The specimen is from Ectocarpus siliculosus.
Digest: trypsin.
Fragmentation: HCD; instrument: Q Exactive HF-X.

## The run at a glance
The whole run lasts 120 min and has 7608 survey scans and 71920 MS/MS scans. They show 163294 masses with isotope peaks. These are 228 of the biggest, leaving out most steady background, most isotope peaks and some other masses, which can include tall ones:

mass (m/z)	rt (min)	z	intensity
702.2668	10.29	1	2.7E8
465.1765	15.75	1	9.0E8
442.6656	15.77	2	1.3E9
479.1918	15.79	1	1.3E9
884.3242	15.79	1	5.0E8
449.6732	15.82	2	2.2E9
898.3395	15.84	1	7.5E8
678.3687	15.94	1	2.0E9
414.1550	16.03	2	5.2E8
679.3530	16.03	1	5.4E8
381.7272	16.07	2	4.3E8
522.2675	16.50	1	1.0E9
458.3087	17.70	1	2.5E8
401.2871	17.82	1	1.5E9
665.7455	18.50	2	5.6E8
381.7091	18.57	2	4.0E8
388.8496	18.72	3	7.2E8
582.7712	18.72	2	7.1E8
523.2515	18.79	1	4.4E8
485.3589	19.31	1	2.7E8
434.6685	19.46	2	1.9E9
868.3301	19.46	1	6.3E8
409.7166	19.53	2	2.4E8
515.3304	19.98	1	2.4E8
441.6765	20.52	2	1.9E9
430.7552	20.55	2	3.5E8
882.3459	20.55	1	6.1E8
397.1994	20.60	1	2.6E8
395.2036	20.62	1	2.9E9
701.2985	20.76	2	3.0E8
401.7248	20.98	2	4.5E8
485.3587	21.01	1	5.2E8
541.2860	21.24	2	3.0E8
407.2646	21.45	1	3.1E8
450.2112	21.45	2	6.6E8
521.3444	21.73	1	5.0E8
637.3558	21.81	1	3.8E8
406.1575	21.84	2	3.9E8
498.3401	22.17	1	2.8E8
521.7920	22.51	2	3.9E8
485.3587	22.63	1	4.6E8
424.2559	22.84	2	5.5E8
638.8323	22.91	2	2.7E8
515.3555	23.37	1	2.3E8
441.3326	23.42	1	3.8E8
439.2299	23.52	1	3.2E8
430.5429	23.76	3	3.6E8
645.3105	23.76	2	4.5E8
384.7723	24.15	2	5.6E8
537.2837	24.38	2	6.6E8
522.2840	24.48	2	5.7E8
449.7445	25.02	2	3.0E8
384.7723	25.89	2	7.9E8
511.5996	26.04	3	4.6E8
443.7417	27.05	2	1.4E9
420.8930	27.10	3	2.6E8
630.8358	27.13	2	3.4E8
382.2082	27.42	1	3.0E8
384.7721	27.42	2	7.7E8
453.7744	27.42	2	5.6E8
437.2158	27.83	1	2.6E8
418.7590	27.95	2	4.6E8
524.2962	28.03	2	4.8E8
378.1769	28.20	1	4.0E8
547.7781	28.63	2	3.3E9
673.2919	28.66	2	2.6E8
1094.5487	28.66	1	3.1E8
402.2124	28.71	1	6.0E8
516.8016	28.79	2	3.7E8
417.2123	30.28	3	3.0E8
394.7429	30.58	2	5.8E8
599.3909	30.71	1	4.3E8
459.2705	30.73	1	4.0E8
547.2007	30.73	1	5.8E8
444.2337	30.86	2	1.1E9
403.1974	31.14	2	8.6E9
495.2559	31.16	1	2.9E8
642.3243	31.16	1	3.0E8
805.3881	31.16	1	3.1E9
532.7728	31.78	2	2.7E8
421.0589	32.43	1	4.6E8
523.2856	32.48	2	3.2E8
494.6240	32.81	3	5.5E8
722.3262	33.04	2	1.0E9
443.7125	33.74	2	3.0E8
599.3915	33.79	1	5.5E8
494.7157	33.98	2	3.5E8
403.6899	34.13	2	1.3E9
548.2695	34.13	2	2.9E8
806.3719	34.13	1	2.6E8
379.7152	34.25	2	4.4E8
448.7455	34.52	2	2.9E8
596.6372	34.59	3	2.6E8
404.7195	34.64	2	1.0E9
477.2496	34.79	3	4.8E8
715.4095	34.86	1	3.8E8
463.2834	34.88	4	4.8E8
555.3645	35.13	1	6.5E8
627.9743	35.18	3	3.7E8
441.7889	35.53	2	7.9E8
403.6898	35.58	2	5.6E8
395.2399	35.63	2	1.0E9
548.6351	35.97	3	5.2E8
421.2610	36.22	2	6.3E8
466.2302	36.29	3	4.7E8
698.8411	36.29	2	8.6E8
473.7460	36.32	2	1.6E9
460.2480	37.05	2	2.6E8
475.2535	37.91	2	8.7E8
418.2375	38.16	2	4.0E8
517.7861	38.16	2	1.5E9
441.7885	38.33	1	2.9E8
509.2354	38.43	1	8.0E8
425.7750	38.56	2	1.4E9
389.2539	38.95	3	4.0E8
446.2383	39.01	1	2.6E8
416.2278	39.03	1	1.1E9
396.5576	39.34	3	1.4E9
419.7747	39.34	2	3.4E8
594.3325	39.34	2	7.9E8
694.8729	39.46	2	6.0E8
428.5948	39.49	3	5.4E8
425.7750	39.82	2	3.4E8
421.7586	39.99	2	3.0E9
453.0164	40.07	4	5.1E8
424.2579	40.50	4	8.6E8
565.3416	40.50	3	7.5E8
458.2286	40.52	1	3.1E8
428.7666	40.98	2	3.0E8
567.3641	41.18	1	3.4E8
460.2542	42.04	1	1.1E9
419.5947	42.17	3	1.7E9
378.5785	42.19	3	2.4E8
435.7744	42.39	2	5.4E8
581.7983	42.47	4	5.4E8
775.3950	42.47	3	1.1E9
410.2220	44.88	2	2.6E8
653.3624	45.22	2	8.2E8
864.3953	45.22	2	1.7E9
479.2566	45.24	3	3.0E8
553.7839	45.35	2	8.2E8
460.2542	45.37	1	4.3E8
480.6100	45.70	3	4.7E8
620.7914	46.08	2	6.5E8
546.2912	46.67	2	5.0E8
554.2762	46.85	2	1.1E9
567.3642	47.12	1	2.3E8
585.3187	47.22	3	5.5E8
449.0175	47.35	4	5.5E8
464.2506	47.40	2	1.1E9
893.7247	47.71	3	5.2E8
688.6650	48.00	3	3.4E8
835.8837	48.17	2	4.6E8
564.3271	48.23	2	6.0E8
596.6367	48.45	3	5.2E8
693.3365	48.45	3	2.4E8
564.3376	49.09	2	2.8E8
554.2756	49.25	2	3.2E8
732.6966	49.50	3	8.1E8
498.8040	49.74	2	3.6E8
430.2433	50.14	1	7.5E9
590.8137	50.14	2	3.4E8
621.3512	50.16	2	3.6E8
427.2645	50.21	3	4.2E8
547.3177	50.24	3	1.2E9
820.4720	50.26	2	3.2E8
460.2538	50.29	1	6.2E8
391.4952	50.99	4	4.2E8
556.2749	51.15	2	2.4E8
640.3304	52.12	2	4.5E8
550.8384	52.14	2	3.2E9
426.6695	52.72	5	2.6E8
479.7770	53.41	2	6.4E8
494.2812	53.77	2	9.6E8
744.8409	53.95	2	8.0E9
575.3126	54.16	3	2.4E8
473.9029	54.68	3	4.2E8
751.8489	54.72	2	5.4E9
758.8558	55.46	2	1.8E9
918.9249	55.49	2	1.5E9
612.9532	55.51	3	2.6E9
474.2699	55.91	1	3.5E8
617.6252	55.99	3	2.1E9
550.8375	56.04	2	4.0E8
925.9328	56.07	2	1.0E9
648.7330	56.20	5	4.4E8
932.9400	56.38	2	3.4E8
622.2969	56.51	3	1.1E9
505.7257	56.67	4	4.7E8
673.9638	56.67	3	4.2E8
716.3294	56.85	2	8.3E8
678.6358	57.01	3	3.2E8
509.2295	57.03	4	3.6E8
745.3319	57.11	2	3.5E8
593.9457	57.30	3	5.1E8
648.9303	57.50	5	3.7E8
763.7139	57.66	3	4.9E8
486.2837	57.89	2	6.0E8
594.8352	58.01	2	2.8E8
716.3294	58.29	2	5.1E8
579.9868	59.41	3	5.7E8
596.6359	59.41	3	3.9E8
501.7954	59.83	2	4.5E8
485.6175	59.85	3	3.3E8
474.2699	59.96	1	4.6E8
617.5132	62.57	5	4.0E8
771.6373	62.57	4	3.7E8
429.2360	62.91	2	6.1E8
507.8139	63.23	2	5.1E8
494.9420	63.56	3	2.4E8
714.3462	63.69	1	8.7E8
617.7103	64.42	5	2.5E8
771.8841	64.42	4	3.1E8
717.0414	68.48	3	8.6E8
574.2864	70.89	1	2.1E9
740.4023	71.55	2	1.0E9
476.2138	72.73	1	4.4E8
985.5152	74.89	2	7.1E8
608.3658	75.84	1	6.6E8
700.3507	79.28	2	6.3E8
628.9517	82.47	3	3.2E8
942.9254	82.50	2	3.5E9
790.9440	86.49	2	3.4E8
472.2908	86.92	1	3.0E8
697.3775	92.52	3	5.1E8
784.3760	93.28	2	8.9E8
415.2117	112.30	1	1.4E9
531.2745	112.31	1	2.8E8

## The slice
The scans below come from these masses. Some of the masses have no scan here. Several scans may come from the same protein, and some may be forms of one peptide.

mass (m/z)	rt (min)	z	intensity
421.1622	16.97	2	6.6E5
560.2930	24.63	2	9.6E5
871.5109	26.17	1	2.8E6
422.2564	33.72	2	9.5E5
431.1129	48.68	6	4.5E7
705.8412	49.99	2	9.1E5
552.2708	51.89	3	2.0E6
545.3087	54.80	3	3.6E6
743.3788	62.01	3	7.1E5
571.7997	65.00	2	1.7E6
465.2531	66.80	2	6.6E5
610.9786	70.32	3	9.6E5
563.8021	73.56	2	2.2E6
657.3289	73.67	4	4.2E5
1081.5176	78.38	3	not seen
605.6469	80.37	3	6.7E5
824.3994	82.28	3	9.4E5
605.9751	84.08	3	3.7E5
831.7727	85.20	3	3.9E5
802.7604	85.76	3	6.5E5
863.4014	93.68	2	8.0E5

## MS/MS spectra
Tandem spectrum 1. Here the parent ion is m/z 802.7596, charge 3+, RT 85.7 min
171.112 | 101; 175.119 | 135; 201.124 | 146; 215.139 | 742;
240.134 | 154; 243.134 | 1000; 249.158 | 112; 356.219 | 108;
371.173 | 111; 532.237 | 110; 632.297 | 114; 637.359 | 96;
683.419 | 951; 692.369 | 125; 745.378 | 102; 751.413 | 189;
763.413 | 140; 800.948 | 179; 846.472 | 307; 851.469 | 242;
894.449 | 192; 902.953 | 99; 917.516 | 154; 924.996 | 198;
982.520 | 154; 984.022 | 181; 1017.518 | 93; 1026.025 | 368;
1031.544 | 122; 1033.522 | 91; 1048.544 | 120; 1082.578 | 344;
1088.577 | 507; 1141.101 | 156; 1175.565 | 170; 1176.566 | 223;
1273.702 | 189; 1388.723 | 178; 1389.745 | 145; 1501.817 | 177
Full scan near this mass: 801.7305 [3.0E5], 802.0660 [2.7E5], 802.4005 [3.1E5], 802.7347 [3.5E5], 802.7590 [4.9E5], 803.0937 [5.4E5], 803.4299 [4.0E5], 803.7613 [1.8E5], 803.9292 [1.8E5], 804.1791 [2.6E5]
Peak assignments: 175.119: y1, 201.124: internal LS, 215.139: a2, 243.134: b2, 356.219: b3, 637.359: y12²⁺, 683.419: y6, 745.378: b14²⁺, 751.413: y14²⁺, 800.948: y15²⁺, 846.472: y7, 851.469: y16²⁺, 917.516: y8, 924.996: y17²⁺, 982.520: y18²⁺, 1017.518: y19-NH3²⁺, 1026.025: y19²⁺, 1031.544: y9, 1082.578: y20²⁺, 1088.577: y10, 1273.702: y12, 1388.723: y13, 1501.817: y14
Rank 1: LELSDFTVLDGKGNAYPLANLR - 0.99
From: Glutathione peroxidase (GPX, D8LUB8)

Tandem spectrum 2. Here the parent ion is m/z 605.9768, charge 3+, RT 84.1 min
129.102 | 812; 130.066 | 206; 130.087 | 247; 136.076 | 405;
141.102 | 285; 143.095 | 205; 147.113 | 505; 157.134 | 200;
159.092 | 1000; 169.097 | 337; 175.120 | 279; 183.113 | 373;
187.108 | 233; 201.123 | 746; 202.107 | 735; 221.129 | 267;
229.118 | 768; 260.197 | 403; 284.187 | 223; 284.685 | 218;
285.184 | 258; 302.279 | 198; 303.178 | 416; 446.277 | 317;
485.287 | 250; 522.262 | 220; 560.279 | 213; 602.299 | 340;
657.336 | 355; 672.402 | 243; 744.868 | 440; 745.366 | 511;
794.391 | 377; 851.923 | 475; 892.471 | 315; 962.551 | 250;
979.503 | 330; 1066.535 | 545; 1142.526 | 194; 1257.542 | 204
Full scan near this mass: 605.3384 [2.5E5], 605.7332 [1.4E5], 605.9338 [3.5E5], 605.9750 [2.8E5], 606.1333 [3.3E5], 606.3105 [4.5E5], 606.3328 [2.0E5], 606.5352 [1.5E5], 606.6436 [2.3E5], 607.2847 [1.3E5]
Peak assignments: 129.102: y1-H2O, 130.087: y1-NH3, 147.113: y1, 159.092: W immonium, 201.123: a2, 229.118: b2, 260.197: y2, 446.277: y3, 602.299: y10²⁺, 744.868: y13²⁺, 745.366: y13²⁺ isotope, 794.391: y14²⁺, 851.923: y15²⁺, 892.471: y7, 979.503: y8, 1066.535: y9
Rank 1: IDVN[Deamidated]GLHSSPMFAWLK - 0.95
From: Glutathione peroxidase (GPX, D8LUB8)

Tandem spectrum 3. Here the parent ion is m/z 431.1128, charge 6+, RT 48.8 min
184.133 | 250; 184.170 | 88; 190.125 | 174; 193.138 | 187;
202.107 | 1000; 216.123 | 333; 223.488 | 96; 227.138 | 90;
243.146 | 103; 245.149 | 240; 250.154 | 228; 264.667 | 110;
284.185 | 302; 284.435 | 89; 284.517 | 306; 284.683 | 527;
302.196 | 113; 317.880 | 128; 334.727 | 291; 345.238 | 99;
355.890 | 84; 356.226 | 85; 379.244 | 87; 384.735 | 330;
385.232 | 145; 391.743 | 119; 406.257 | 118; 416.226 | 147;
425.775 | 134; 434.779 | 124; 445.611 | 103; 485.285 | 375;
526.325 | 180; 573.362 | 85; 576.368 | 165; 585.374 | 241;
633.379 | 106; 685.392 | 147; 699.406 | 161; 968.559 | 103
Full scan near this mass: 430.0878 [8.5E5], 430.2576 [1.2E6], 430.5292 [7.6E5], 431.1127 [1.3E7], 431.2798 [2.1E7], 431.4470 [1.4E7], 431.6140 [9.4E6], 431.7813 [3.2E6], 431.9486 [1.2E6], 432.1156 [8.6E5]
Peak assignments: none
Rank 1: unidentified

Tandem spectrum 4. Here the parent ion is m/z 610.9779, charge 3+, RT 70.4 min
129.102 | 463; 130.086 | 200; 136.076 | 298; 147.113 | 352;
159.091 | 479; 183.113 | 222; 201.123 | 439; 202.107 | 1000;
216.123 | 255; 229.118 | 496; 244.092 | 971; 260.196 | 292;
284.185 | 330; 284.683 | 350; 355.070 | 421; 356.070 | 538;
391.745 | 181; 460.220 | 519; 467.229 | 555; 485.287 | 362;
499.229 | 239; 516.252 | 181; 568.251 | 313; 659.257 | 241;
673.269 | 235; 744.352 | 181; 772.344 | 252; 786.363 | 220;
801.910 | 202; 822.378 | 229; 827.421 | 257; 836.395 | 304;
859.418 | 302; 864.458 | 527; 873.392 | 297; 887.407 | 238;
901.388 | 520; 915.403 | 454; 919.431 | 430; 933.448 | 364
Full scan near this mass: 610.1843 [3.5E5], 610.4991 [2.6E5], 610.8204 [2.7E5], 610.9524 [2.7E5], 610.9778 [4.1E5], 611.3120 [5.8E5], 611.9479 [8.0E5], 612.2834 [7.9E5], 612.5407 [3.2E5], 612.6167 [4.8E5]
Relative to scan 2, the neutral mass is about 15.00 Da heavier. Recurring here: that scan's b2, y1 and y2. Moved by the same mass, divided by the ion's charge: scan 2's y14²⁺ to 801.910, y15²⁺ to 859.418.
Peak assignments: 129.102: y1-H2O, 130.086: y1-NH3, 147.113: y1, 159.091: W immonium, 201.123: a2, 229.118: b2, 260.196: y2, 786.363: b14²⁺, 801.910: y14²⁺, 827.421: y15-CH4SO²⁺, 859.418: y15²⁺
Rank 1: IDVNGLHSSPM[Oxidation]FAWLK - 0.90
From: Glutathione peroxidase (GPX, D8LUB8)

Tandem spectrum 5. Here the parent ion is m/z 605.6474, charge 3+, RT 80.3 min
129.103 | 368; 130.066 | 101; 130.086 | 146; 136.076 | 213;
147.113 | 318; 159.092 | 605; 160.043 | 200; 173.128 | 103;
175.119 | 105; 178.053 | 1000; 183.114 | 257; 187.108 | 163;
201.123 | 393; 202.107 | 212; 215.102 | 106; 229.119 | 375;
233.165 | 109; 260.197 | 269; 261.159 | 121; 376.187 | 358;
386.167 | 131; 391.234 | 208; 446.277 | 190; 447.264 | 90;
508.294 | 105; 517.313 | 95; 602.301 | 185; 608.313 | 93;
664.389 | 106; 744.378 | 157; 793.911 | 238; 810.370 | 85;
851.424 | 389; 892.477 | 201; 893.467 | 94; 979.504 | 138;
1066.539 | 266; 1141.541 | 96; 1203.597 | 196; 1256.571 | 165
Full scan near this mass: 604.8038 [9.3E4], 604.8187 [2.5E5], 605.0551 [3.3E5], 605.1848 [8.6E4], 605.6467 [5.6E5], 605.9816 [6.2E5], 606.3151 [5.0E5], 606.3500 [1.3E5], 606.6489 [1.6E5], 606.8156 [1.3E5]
Relative to scan 2, this peptide measures about 0.99 Da lighter. The peaks in common include that scan's b2, y1, y2, y3, y7, y8, y9 and y10²⁺. Moved by the same mass, divided by the ion's charge: that scan's y13²⁺ to 744.378, y14²⁺ to 793.911, y15²⁺ to 851.424.
Peak assignments: 129.103: y1-H2O, 130.086: y1-NH3, 147.113: y1, 159.092: W immonium, 187.108: internal DV-CO, 201.123: a2, 215.102: internal DV, 229.119: b2, 260.197: y2, 386.167: internal DVNG, 446.277: y3, 517.313: y4, 602.301: y10²⁺, 744.378: y13²⁺, 793.911: y14²⁺, 851.424: y15²⁺, 892.477: y7, 979.504: y8, 1066.539: y9, 1203.597: y10
Rank 1: IDVNGLHSSPMFAWLK - 0.99
From: Glutathione peroxidase (GPX, D8LUB8)

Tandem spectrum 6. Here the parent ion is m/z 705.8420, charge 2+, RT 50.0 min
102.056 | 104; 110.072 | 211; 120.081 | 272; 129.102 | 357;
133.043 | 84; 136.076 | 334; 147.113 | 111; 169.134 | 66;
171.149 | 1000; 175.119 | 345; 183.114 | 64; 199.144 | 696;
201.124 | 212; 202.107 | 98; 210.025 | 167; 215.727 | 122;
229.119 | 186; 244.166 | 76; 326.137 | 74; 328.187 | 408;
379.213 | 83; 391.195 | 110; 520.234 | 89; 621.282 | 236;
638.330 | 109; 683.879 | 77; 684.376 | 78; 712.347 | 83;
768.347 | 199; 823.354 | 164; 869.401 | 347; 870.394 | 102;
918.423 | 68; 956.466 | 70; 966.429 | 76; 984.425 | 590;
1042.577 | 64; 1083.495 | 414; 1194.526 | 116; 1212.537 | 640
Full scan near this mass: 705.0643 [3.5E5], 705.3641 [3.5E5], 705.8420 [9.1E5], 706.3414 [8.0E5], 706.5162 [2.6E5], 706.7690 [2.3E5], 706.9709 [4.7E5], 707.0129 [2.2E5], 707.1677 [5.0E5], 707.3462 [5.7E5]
Peak assignments: 102.056: E immonium, 120.081: F immonium, 171.149: a2, 175.119: y1, 199.144: b2, 201.124: internal VE-CO, 229.119: internal VE, 328.187: b3, 391.195: y3, 520.234: y4, 621.282: y5, 768.347: y6, 869.401: y7, 984.425: y8, 1083.495: y9, 1194.526: y10-H2O, 1212.537: y10
Rank 1: VVEVDTFTESER - 0.99
From: Uncharacterized protein (Esi_0314_0006, D8LL14)

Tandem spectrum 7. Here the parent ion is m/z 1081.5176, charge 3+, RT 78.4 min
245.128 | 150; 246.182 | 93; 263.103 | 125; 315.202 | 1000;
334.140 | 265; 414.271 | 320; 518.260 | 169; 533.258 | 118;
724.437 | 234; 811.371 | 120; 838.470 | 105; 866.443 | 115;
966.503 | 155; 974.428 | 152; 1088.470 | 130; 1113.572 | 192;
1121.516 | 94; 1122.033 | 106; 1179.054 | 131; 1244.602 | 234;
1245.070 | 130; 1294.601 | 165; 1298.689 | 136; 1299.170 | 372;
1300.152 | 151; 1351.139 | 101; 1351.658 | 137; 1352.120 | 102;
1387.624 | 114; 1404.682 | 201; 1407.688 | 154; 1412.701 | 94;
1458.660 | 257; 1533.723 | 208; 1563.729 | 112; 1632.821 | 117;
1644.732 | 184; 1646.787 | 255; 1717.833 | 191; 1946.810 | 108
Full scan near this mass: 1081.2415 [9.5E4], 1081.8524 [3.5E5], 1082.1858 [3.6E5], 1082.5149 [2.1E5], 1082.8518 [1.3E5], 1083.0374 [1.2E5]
Peak assignments: 315.202: y3, 414.271: y4, 724.437: y7, 811.371: b6, 838.470: y8, 974.428: b7, 1088.470: b9, 1113.572: y10, 1387.624: b12, 1412.701: y13, 1458.660: b13, 1644.732: b14
Rank 1: AYREQYYGGPTTAWWDAIM[Oxidation]QNPNVVPAK - 0.90
From: Uncharacterized protein (Esi_0022_0102, D8LIG6)

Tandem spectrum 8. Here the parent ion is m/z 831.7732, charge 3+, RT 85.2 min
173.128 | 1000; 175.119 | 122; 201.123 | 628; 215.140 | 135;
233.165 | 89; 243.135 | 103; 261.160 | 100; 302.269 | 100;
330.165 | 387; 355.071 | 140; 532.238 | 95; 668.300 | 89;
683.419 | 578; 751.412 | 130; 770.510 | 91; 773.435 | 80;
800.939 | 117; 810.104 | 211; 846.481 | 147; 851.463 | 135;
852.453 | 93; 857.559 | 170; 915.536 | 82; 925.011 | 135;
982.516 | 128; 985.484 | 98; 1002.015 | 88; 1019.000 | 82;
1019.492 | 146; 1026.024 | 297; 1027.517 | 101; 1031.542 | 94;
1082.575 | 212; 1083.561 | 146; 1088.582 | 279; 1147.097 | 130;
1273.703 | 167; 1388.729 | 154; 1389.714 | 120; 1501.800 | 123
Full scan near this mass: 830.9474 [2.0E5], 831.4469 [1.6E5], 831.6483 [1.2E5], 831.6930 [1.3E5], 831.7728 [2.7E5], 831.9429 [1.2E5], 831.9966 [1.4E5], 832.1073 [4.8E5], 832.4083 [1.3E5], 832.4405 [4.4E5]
Compared with scan 1, the neutral mass is about 87.04 Da heavier. Recurring here: scan 1's y14, y14²⁺, y15²⁺, y16²⁺, y17²⁺, y18²⁺, y19²⁺ and y20²⁺. Shifted by that mass: that scan's b2 to 330.165 (b3 here).
Peak assignments: 173.128: a2, 175.119: y1, 201.123: b2, 215.140: internal LE-CO, 243.135: internal LE, 330.165: b3, 683.419: y6, 751.412: y14²⁺, 800.939: y15²⁺, 846.481: y7, 851.463: y16²⁺, 925.011: y17²⁺, 982.516: y18²⁺, 1002.015: b19-H2O²⁺, 1026.024: y19²⁺, 1082.575: y20²⁺, 1088.582: y10, 1147.097: y21²⁺, 1273.703: y12, 1388.729: y13, 1501.800: y14
Rank 1: SLELSDFTVLDGKGNAYPLANLR - 0.99
From: Glutathione peroxidase (GPX, D8LUB8)

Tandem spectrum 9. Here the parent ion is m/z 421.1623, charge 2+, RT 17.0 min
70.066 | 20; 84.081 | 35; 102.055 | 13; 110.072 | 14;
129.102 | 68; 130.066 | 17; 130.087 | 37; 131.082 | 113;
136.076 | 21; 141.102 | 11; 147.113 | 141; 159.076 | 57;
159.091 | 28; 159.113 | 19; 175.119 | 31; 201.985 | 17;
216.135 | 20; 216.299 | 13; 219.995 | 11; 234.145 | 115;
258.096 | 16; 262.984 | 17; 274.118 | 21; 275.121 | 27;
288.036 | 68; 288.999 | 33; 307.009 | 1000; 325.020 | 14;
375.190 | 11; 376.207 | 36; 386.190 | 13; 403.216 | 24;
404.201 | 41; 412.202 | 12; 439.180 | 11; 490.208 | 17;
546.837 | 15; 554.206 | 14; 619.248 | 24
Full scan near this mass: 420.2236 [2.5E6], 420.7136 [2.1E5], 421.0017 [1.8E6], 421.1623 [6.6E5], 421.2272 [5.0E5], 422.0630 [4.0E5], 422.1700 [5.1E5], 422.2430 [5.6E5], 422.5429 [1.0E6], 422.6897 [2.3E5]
Peak assignments: none
Rank 1: no confident match

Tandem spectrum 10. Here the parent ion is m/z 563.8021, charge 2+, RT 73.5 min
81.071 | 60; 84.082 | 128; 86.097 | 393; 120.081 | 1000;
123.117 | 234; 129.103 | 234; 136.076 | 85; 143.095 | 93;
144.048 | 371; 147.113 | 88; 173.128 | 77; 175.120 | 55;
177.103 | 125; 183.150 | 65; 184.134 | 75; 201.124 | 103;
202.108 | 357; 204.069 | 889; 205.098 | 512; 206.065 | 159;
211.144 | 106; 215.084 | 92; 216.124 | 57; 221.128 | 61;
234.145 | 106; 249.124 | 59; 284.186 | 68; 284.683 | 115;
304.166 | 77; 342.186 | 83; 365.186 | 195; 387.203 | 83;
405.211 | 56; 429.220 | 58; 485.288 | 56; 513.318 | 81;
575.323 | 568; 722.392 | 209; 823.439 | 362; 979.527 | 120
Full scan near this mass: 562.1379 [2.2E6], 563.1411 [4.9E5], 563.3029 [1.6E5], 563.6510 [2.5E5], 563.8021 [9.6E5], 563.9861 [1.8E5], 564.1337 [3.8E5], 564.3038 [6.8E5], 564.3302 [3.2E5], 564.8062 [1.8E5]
Peak assignments: 84.082: K-NH3 immonium, 86.097: L/I immonium, 120.081: F immonium, 129.103: y1-H2O, 147.113: y1, 173.128: internal VT-CO, 177.103: a2, 183.150: internal PI-CO, 201.124: internal VT, 205.098: b2, 211.144: internal PI, 221.128: internal TF-CO, 234.145: y2, 249.124: internal TF, 304.166: b3, 342.186: internal PIM, 365.186: y3, 387.203: b4-H2O, 405.211: b4, 429.220: internal PIMS, 575.323: y5, 722.392: y6, 823.439: y7, 979.527: y9
Rank 1: FGVTFPIMSK - 0.99
From: Glutathione peroxidase (GPX, D8LUB8)

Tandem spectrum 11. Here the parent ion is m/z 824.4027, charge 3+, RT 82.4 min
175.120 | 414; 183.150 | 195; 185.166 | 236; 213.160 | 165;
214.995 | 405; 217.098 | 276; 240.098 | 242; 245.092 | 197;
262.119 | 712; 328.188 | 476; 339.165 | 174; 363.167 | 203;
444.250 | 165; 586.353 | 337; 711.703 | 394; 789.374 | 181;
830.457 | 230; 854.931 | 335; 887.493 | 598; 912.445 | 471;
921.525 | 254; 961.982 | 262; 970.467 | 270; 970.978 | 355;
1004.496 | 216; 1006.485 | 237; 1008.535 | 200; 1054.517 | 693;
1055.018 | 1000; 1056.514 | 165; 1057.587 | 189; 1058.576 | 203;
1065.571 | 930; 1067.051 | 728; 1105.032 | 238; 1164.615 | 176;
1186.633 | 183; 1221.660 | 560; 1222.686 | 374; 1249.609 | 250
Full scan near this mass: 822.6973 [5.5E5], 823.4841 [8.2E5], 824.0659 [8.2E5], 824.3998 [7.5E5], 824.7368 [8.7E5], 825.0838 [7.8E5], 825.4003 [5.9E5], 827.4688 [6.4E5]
Peak assignments: 175.120: y1, 245.092: b2-NH3, 262.119: b2, 363.167: b3, 444.250: y7²⁺, 586.353: y4, 830.457: y6, 887.493: y7, 970.467: y16²⁺, 1054.517: y18²⁺, 1055.018: y18²⁺ isotope, 1057.587: y9, 1105.032: y19²⁺, 1186.633: y10
Rank 1: FNTPASFQFEDEGIGPFPWKR isolated at M+1 - 0.90
From: Uncharacterized protein (Esi_0341_0017, D7FYC5)

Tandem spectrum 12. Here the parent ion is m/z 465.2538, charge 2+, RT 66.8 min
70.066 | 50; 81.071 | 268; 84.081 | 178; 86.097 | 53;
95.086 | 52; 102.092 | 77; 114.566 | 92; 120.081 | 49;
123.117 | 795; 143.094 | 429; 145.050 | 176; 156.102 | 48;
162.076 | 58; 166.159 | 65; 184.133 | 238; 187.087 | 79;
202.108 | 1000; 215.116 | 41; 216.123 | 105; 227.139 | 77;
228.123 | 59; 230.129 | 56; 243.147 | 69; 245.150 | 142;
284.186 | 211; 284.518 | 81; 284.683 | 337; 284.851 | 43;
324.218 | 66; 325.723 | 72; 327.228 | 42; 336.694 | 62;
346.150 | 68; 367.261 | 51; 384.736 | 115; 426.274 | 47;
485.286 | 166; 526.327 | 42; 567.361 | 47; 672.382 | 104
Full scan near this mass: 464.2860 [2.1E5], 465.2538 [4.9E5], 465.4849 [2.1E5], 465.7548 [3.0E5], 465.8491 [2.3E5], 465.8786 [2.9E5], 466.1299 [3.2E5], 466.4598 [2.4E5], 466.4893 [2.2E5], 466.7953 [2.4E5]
Peak assignments: none
Rank 1: not identified

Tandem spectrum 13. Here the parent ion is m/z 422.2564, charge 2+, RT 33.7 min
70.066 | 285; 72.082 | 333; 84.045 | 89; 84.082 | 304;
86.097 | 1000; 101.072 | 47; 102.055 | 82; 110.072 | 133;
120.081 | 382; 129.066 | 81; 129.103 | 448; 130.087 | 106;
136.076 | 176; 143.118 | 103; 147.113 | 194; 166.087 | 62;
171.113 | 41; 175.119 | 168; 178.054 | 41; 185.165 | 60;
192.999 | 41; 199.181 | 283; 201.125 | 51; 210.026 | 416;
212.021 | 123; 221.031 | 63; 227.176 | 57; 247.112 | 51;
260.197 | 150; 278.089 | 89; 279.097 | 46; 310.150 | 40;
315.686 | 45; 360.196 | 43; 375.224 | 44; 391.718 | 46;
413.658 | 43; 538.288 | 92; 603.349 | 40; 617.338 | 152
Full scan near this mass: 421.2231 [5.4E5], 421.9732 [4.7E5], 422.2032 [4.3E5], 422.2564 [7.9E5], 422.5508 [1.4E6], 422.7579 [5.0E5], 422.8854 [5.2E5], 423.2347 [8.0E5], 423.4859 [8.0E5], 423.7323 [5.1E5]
Peak assignments: 72.082: V immonium, 86.097: L/I immonium, 175.119: y1, 199.181: a2, 227.176: b2, 617.338: y7
Rank 1: LIGAGVTGR - 0.45 / GAARIDLK - 0.05
More than one peptide fits the precursor and some of the fragments.
From: Uncharacterized protein (Esi_0341_0017, D7FYC5), if the peptide is right

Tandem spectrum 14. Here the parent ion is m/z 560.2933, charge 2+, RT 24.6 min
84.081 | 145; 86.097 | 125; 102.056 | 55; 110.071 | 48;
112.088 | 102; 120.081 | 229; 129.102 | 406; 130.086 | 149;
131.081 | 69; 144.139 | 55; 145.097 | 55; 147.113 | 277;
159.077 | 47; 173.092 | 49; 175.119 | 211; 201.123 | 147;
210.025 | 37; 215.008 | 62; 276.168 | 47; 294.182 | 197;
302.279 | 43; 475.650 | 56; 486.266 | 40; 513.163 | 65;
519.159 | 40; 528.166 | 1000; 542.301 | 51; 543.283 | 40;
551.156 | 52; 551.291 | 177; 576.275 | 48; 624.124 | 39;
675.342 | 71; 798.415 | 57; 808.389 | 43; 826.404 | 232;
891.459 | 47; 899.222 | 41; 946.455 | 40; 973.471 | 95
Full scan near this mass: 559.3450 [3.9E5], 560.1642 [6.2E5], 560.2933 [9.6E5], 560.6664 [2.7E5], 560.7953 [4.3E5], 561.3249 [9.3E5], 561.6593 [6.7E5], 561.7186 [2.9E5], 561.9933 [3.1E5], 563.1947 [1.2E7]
Peak assignments: 84.081: K-NH3 immonium, 102.056: a1, 112.088: R-NH3 immonium, 120.081: F immonium, 129.102: y1-H2O, 130.086: y1-NH3, 147.113: y1, 201.123: a2, 276.168: y2-H2O, 294.182: y2, 486.266: b4, 551.291: p-H2O²⁺, 808.389: b7-H2O, 826.404: b7, 891.459: y7, 973.471: b8
Rank 1: EVTRPNEFK - 0.99
From: Uncharacterized protein (Esi_0341_0017, D7FYC5)

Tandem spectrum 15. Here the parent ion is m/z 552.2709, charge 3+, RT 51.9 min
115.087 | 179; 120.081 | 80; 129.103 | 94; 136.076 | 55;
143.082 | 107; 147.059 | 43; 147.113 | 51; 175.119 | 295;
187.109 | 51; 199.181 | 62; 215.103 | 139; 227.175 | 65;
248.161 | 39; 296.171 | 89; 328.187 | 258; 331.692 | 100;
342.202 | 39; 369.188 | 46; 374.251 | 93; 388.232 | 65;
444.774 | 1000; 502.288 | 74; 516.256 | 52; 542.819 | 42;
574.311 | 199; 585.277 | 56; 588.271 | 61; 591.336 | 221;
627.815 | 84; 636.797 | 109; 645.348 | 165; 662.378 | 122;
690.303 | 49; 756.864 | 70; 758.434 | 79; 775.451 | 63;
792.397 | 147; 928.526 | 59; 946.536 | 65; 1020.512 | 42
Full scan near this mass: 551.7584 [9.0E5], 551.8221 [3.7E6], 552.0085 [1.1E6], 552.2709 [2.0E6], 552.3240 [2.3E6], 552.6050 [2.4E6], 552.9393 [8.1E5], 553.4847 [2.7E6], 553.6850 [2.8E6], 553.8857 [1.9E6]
Peak assignments: 115.087: a2, 120.081: F immonium, 129.103: y1-H2O, 143.082: b2, 147.113: y1, 248.161: y2, 627.815: y10²⁺, 756.864: y13²⁺, 792.397: y6, 1020.512: y8
Rank 1: AASGNPHDIPWNFTK - 0.90
From: Glutathione peroxidase (GPX, D8LUB8)

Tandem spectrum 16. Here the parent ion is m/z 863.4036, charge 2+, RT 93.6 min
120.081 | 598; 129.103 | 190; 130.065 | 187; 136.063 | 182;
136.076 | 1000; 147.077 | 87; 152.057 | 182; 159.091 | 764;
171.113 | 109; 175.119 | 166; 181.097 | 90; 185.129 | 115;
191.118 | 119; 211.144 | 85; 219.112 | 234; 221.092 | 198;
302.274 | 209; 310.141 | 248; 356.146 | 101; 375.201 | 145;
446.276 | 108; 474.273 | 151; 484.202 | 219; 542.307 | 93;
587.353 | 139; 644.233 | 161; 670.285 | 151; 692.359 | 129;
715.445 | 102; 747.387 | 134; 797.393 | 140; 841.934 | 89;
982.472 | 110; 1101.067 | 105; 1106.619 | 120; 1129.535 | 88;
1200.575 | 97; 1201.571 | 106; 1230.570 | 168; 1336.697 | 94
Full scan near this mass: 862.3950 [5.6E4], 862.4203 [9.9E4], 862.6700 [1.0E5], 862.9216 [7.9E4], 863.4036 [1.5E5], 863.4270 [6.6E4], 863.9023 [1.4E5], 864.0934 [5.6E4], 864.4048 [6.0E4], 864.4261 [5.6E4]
Peak assignments: 120.081: F immonium, 136.076: Y immonium, 147.077: y2, 159.091: W immonium, 191.118: a2, 219.112: b2, 221.092: internal YG, 310.141: y3, 356.146: internal PEE, 375.201: b4, 446.276: a5, 474.273: b5, 484.202: internal PEEQ, 587.353: b6, 670.285: internal PEEQW, 747.387: b7, 1230.570: b11
Rank 1: AFVGVLC[Carbamidomethyl]PEEQWYGA - 0.99
From: Uncharacterized protein (Esi_0341_0017, D7FYC5)

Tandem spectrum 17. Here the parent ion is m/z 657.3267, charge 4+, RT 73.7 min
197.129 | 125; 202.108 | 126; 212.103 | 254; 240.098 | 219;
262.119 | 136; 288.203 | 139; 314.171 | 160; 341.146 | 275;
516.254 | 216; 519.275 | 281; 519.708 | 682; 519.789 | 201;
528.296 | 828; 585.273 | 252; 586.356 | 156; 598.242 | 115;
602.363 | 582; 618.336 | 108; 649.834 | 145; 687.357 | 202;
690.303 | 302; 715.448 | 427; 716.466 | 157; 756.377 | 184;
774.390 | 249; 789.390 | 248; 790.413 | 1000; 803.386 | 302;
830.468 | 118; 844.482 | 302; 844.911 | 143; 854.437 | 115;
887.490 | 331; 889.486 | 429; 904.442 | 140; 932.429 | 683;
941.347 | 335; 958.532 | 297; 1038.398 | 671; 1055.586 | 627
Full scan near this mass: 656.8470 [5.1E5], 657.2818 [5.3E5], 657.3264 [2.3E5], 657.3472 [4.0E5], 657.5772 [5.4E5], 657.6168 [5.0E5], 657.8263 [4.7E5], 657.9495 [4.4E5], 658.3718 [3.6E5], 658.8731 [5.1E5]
Peak assignments: 516.254: b9-H2O²⁺, 687.357: b6, 756.377: b7-H2O, 774.390: b7, 789.390: y13²⁺, 830.468: y6, 844.911: y14-NH3²⁺, 887.490: y7
Rank 1: RFNTPASFQFEDEGIGPFPWKR - 0.90
From: Uncharacterized protein (Esi_0341_0017, D7FYC5)

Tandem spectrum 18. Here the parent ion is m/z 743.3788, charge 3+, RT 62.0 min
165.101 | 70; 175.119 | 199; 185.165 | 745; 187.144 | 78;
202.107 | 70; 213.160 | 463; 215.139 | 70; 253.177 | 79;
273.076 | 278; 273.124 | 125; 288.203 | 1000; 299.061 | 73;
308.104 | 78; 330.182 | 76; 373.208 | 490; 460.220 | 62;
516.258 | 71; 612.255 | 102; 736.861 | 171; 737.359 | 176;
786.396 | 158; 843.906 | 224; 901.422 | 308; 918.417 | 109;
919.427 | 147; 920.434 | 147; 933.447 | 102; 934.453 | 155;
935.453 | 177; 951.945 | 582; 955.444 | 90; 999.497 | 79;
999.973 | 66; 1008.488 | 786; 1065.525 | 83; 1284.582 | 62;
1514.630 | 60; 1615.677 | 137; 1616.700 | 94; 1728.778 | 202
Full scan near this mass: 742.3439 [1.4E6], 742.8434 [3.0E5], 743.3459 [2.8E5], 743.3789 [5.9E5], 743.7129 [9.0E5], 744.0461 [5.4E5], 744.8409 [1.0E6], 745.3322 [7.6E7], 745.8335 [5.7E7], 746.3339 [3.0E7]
Peak assignments: 175.119: y1, 185.165: a2, 187.144: internal LT-CO, 213.160: b2, 215.139: internal LT, 288.203: y2, 736.861: y13²⁺, 737.359: y13²⁺ isotope, 786.396: y14²⁺, 843.906: y15²⁺, 901.422: y16²⁺, 951.945: y17²⁺, 999.973: y18-NH3²⁺, 1008.488: y18²⁺
Rank 1: VILTDDVSGTGYRGEYVDIR - 0.90
From: Ribosomal protein L9 domain-containing protein (Esi_0044_0048, D8LNC1)

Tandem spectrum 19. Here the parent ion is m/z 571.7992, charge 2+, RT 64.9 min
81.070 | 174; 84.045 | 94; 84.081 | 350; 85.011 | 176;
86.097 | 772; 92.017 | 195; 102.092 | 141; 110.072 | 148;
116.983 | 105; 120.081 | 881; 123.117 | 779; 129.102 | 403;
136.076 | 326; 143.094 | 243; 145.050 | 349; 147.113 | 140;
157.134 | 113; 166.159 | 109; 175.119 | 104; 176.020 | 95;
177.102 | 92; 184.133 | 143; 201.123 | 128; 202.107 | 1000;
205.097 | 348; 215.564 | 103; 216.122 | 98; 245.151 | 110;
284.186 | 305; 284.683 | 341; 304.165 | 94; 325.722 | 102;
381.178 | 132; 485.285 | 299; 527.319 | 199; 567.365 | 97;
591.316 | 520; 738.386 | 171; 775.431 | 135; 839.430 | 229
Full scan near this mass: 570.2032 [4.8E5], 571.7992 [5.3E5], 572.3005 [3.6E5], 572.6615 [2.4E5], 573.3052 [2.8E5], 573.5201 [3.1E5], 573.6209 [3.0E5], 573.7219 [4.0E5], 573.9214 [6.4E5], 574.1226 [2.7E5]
Compared with scan 10, the neutral mass is about 15.99 Da heavier. Shared peaks include scan 10's b2, b3 and y1. Shifted by that mass: that scan's y3 to 381.178, y5 to 591.316, y6 to 738.386, y7 to 839.430.
Peak assignments: 84.081: K-NH3 immonium, 86.097: L/I immonium, 120.081: F immonium, 129.102: y1-H2O, 147.113: y1, 177.102: a2, 205.097: b2, 304.165: b3, 381.178: y3, 527.319: y5-CH4SO, 591.316: y5, 738.386: y6, 775.431: y7-CH4SO, 839.430: y7
Rank 1: FGVTFPIM[Oxidation]SK - 0.99
From: Glutathione peroxidase (GPX, D8LUB8)

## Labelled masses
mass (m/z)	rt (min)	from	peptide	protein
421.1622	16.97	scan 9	unknown	-
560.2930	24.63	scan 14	EVTRPNEFK	Uncharacterized protein (D7FYC5)
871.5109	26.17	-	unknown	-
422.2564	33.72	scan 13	LIGAGVTGR (only a guess)	Uncharacterized protein (D7FYC5), if the peptide is right
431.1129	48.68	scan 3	unknown	-
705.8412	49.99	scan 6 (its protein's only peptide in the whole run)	VVEVDTFTESER	Uncharacterized protein (D8LL14) (rests on one peptide)
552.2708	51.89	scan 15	AASGNPHDIPWNFTK	GPX
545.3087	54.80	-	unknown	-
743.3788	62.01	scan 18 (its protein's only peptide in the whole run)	VILTDDVSGTGYRGEYVDIR	Ribosomal protein L9 domain-containing protein (D8LNC1) (rests on one peptide)
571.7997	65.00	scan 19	FGVTFPIM[Oxidation]SK	GPX
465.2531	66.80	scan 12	unknown	-
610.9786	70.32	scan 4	IDVNGLHSSPM[Oxidation]FAWLK	GPX
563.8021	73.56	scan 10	FGVTFPIMSK	GPX
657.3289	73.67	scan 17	RFNTPASFQFEDEGIGPFPWKR	Uncharacterized protein (D7FYC5)
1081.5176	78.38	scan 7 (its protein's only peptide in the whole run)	AYREQYYGGPTTAWWDAIM[Oxidation]QNPNVVPAK	Uncharacterized protein (D8LIG6) (rests on one peptide)
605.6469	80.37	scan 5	IDVNGLHSSPMFAWLK	GPX
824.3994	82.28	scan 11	FNTPASFQFEDEGIGPFPWKR isolated at M+1	Uncharacterized protein (D7FYC5)
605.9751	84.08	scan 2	IDVN[Deamidated]GLHSSPMFAWLK	GPX
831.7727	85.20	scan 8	SLELSDFTVLDGKGNAYPLANLR	GPX
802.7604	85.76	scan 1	LELSDFTVLDGKGNAYPLANLR	GPX
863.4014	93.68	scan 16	AFVGVLC[Carbamidomethyl]PEEQWYGA	Uncharacterized protein (D7FYC5)

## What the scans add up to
- Scans 1, 2, 4, 5, 8, 10, 15 and 19: 5 peptides of Glutathione peroxidase (GPX, D8LUB8). These scans cover residues 21-43 and 108-148 of its 194 residues.
- Scans 11, 14, 16 and 17: 4 peptides of Uncharacterized protein (Esi_0341_0017, D7FYC5). These scans cover residues 21-29, 52-73 and 426-440 of its 440 residues. Scan 13 may belong here too.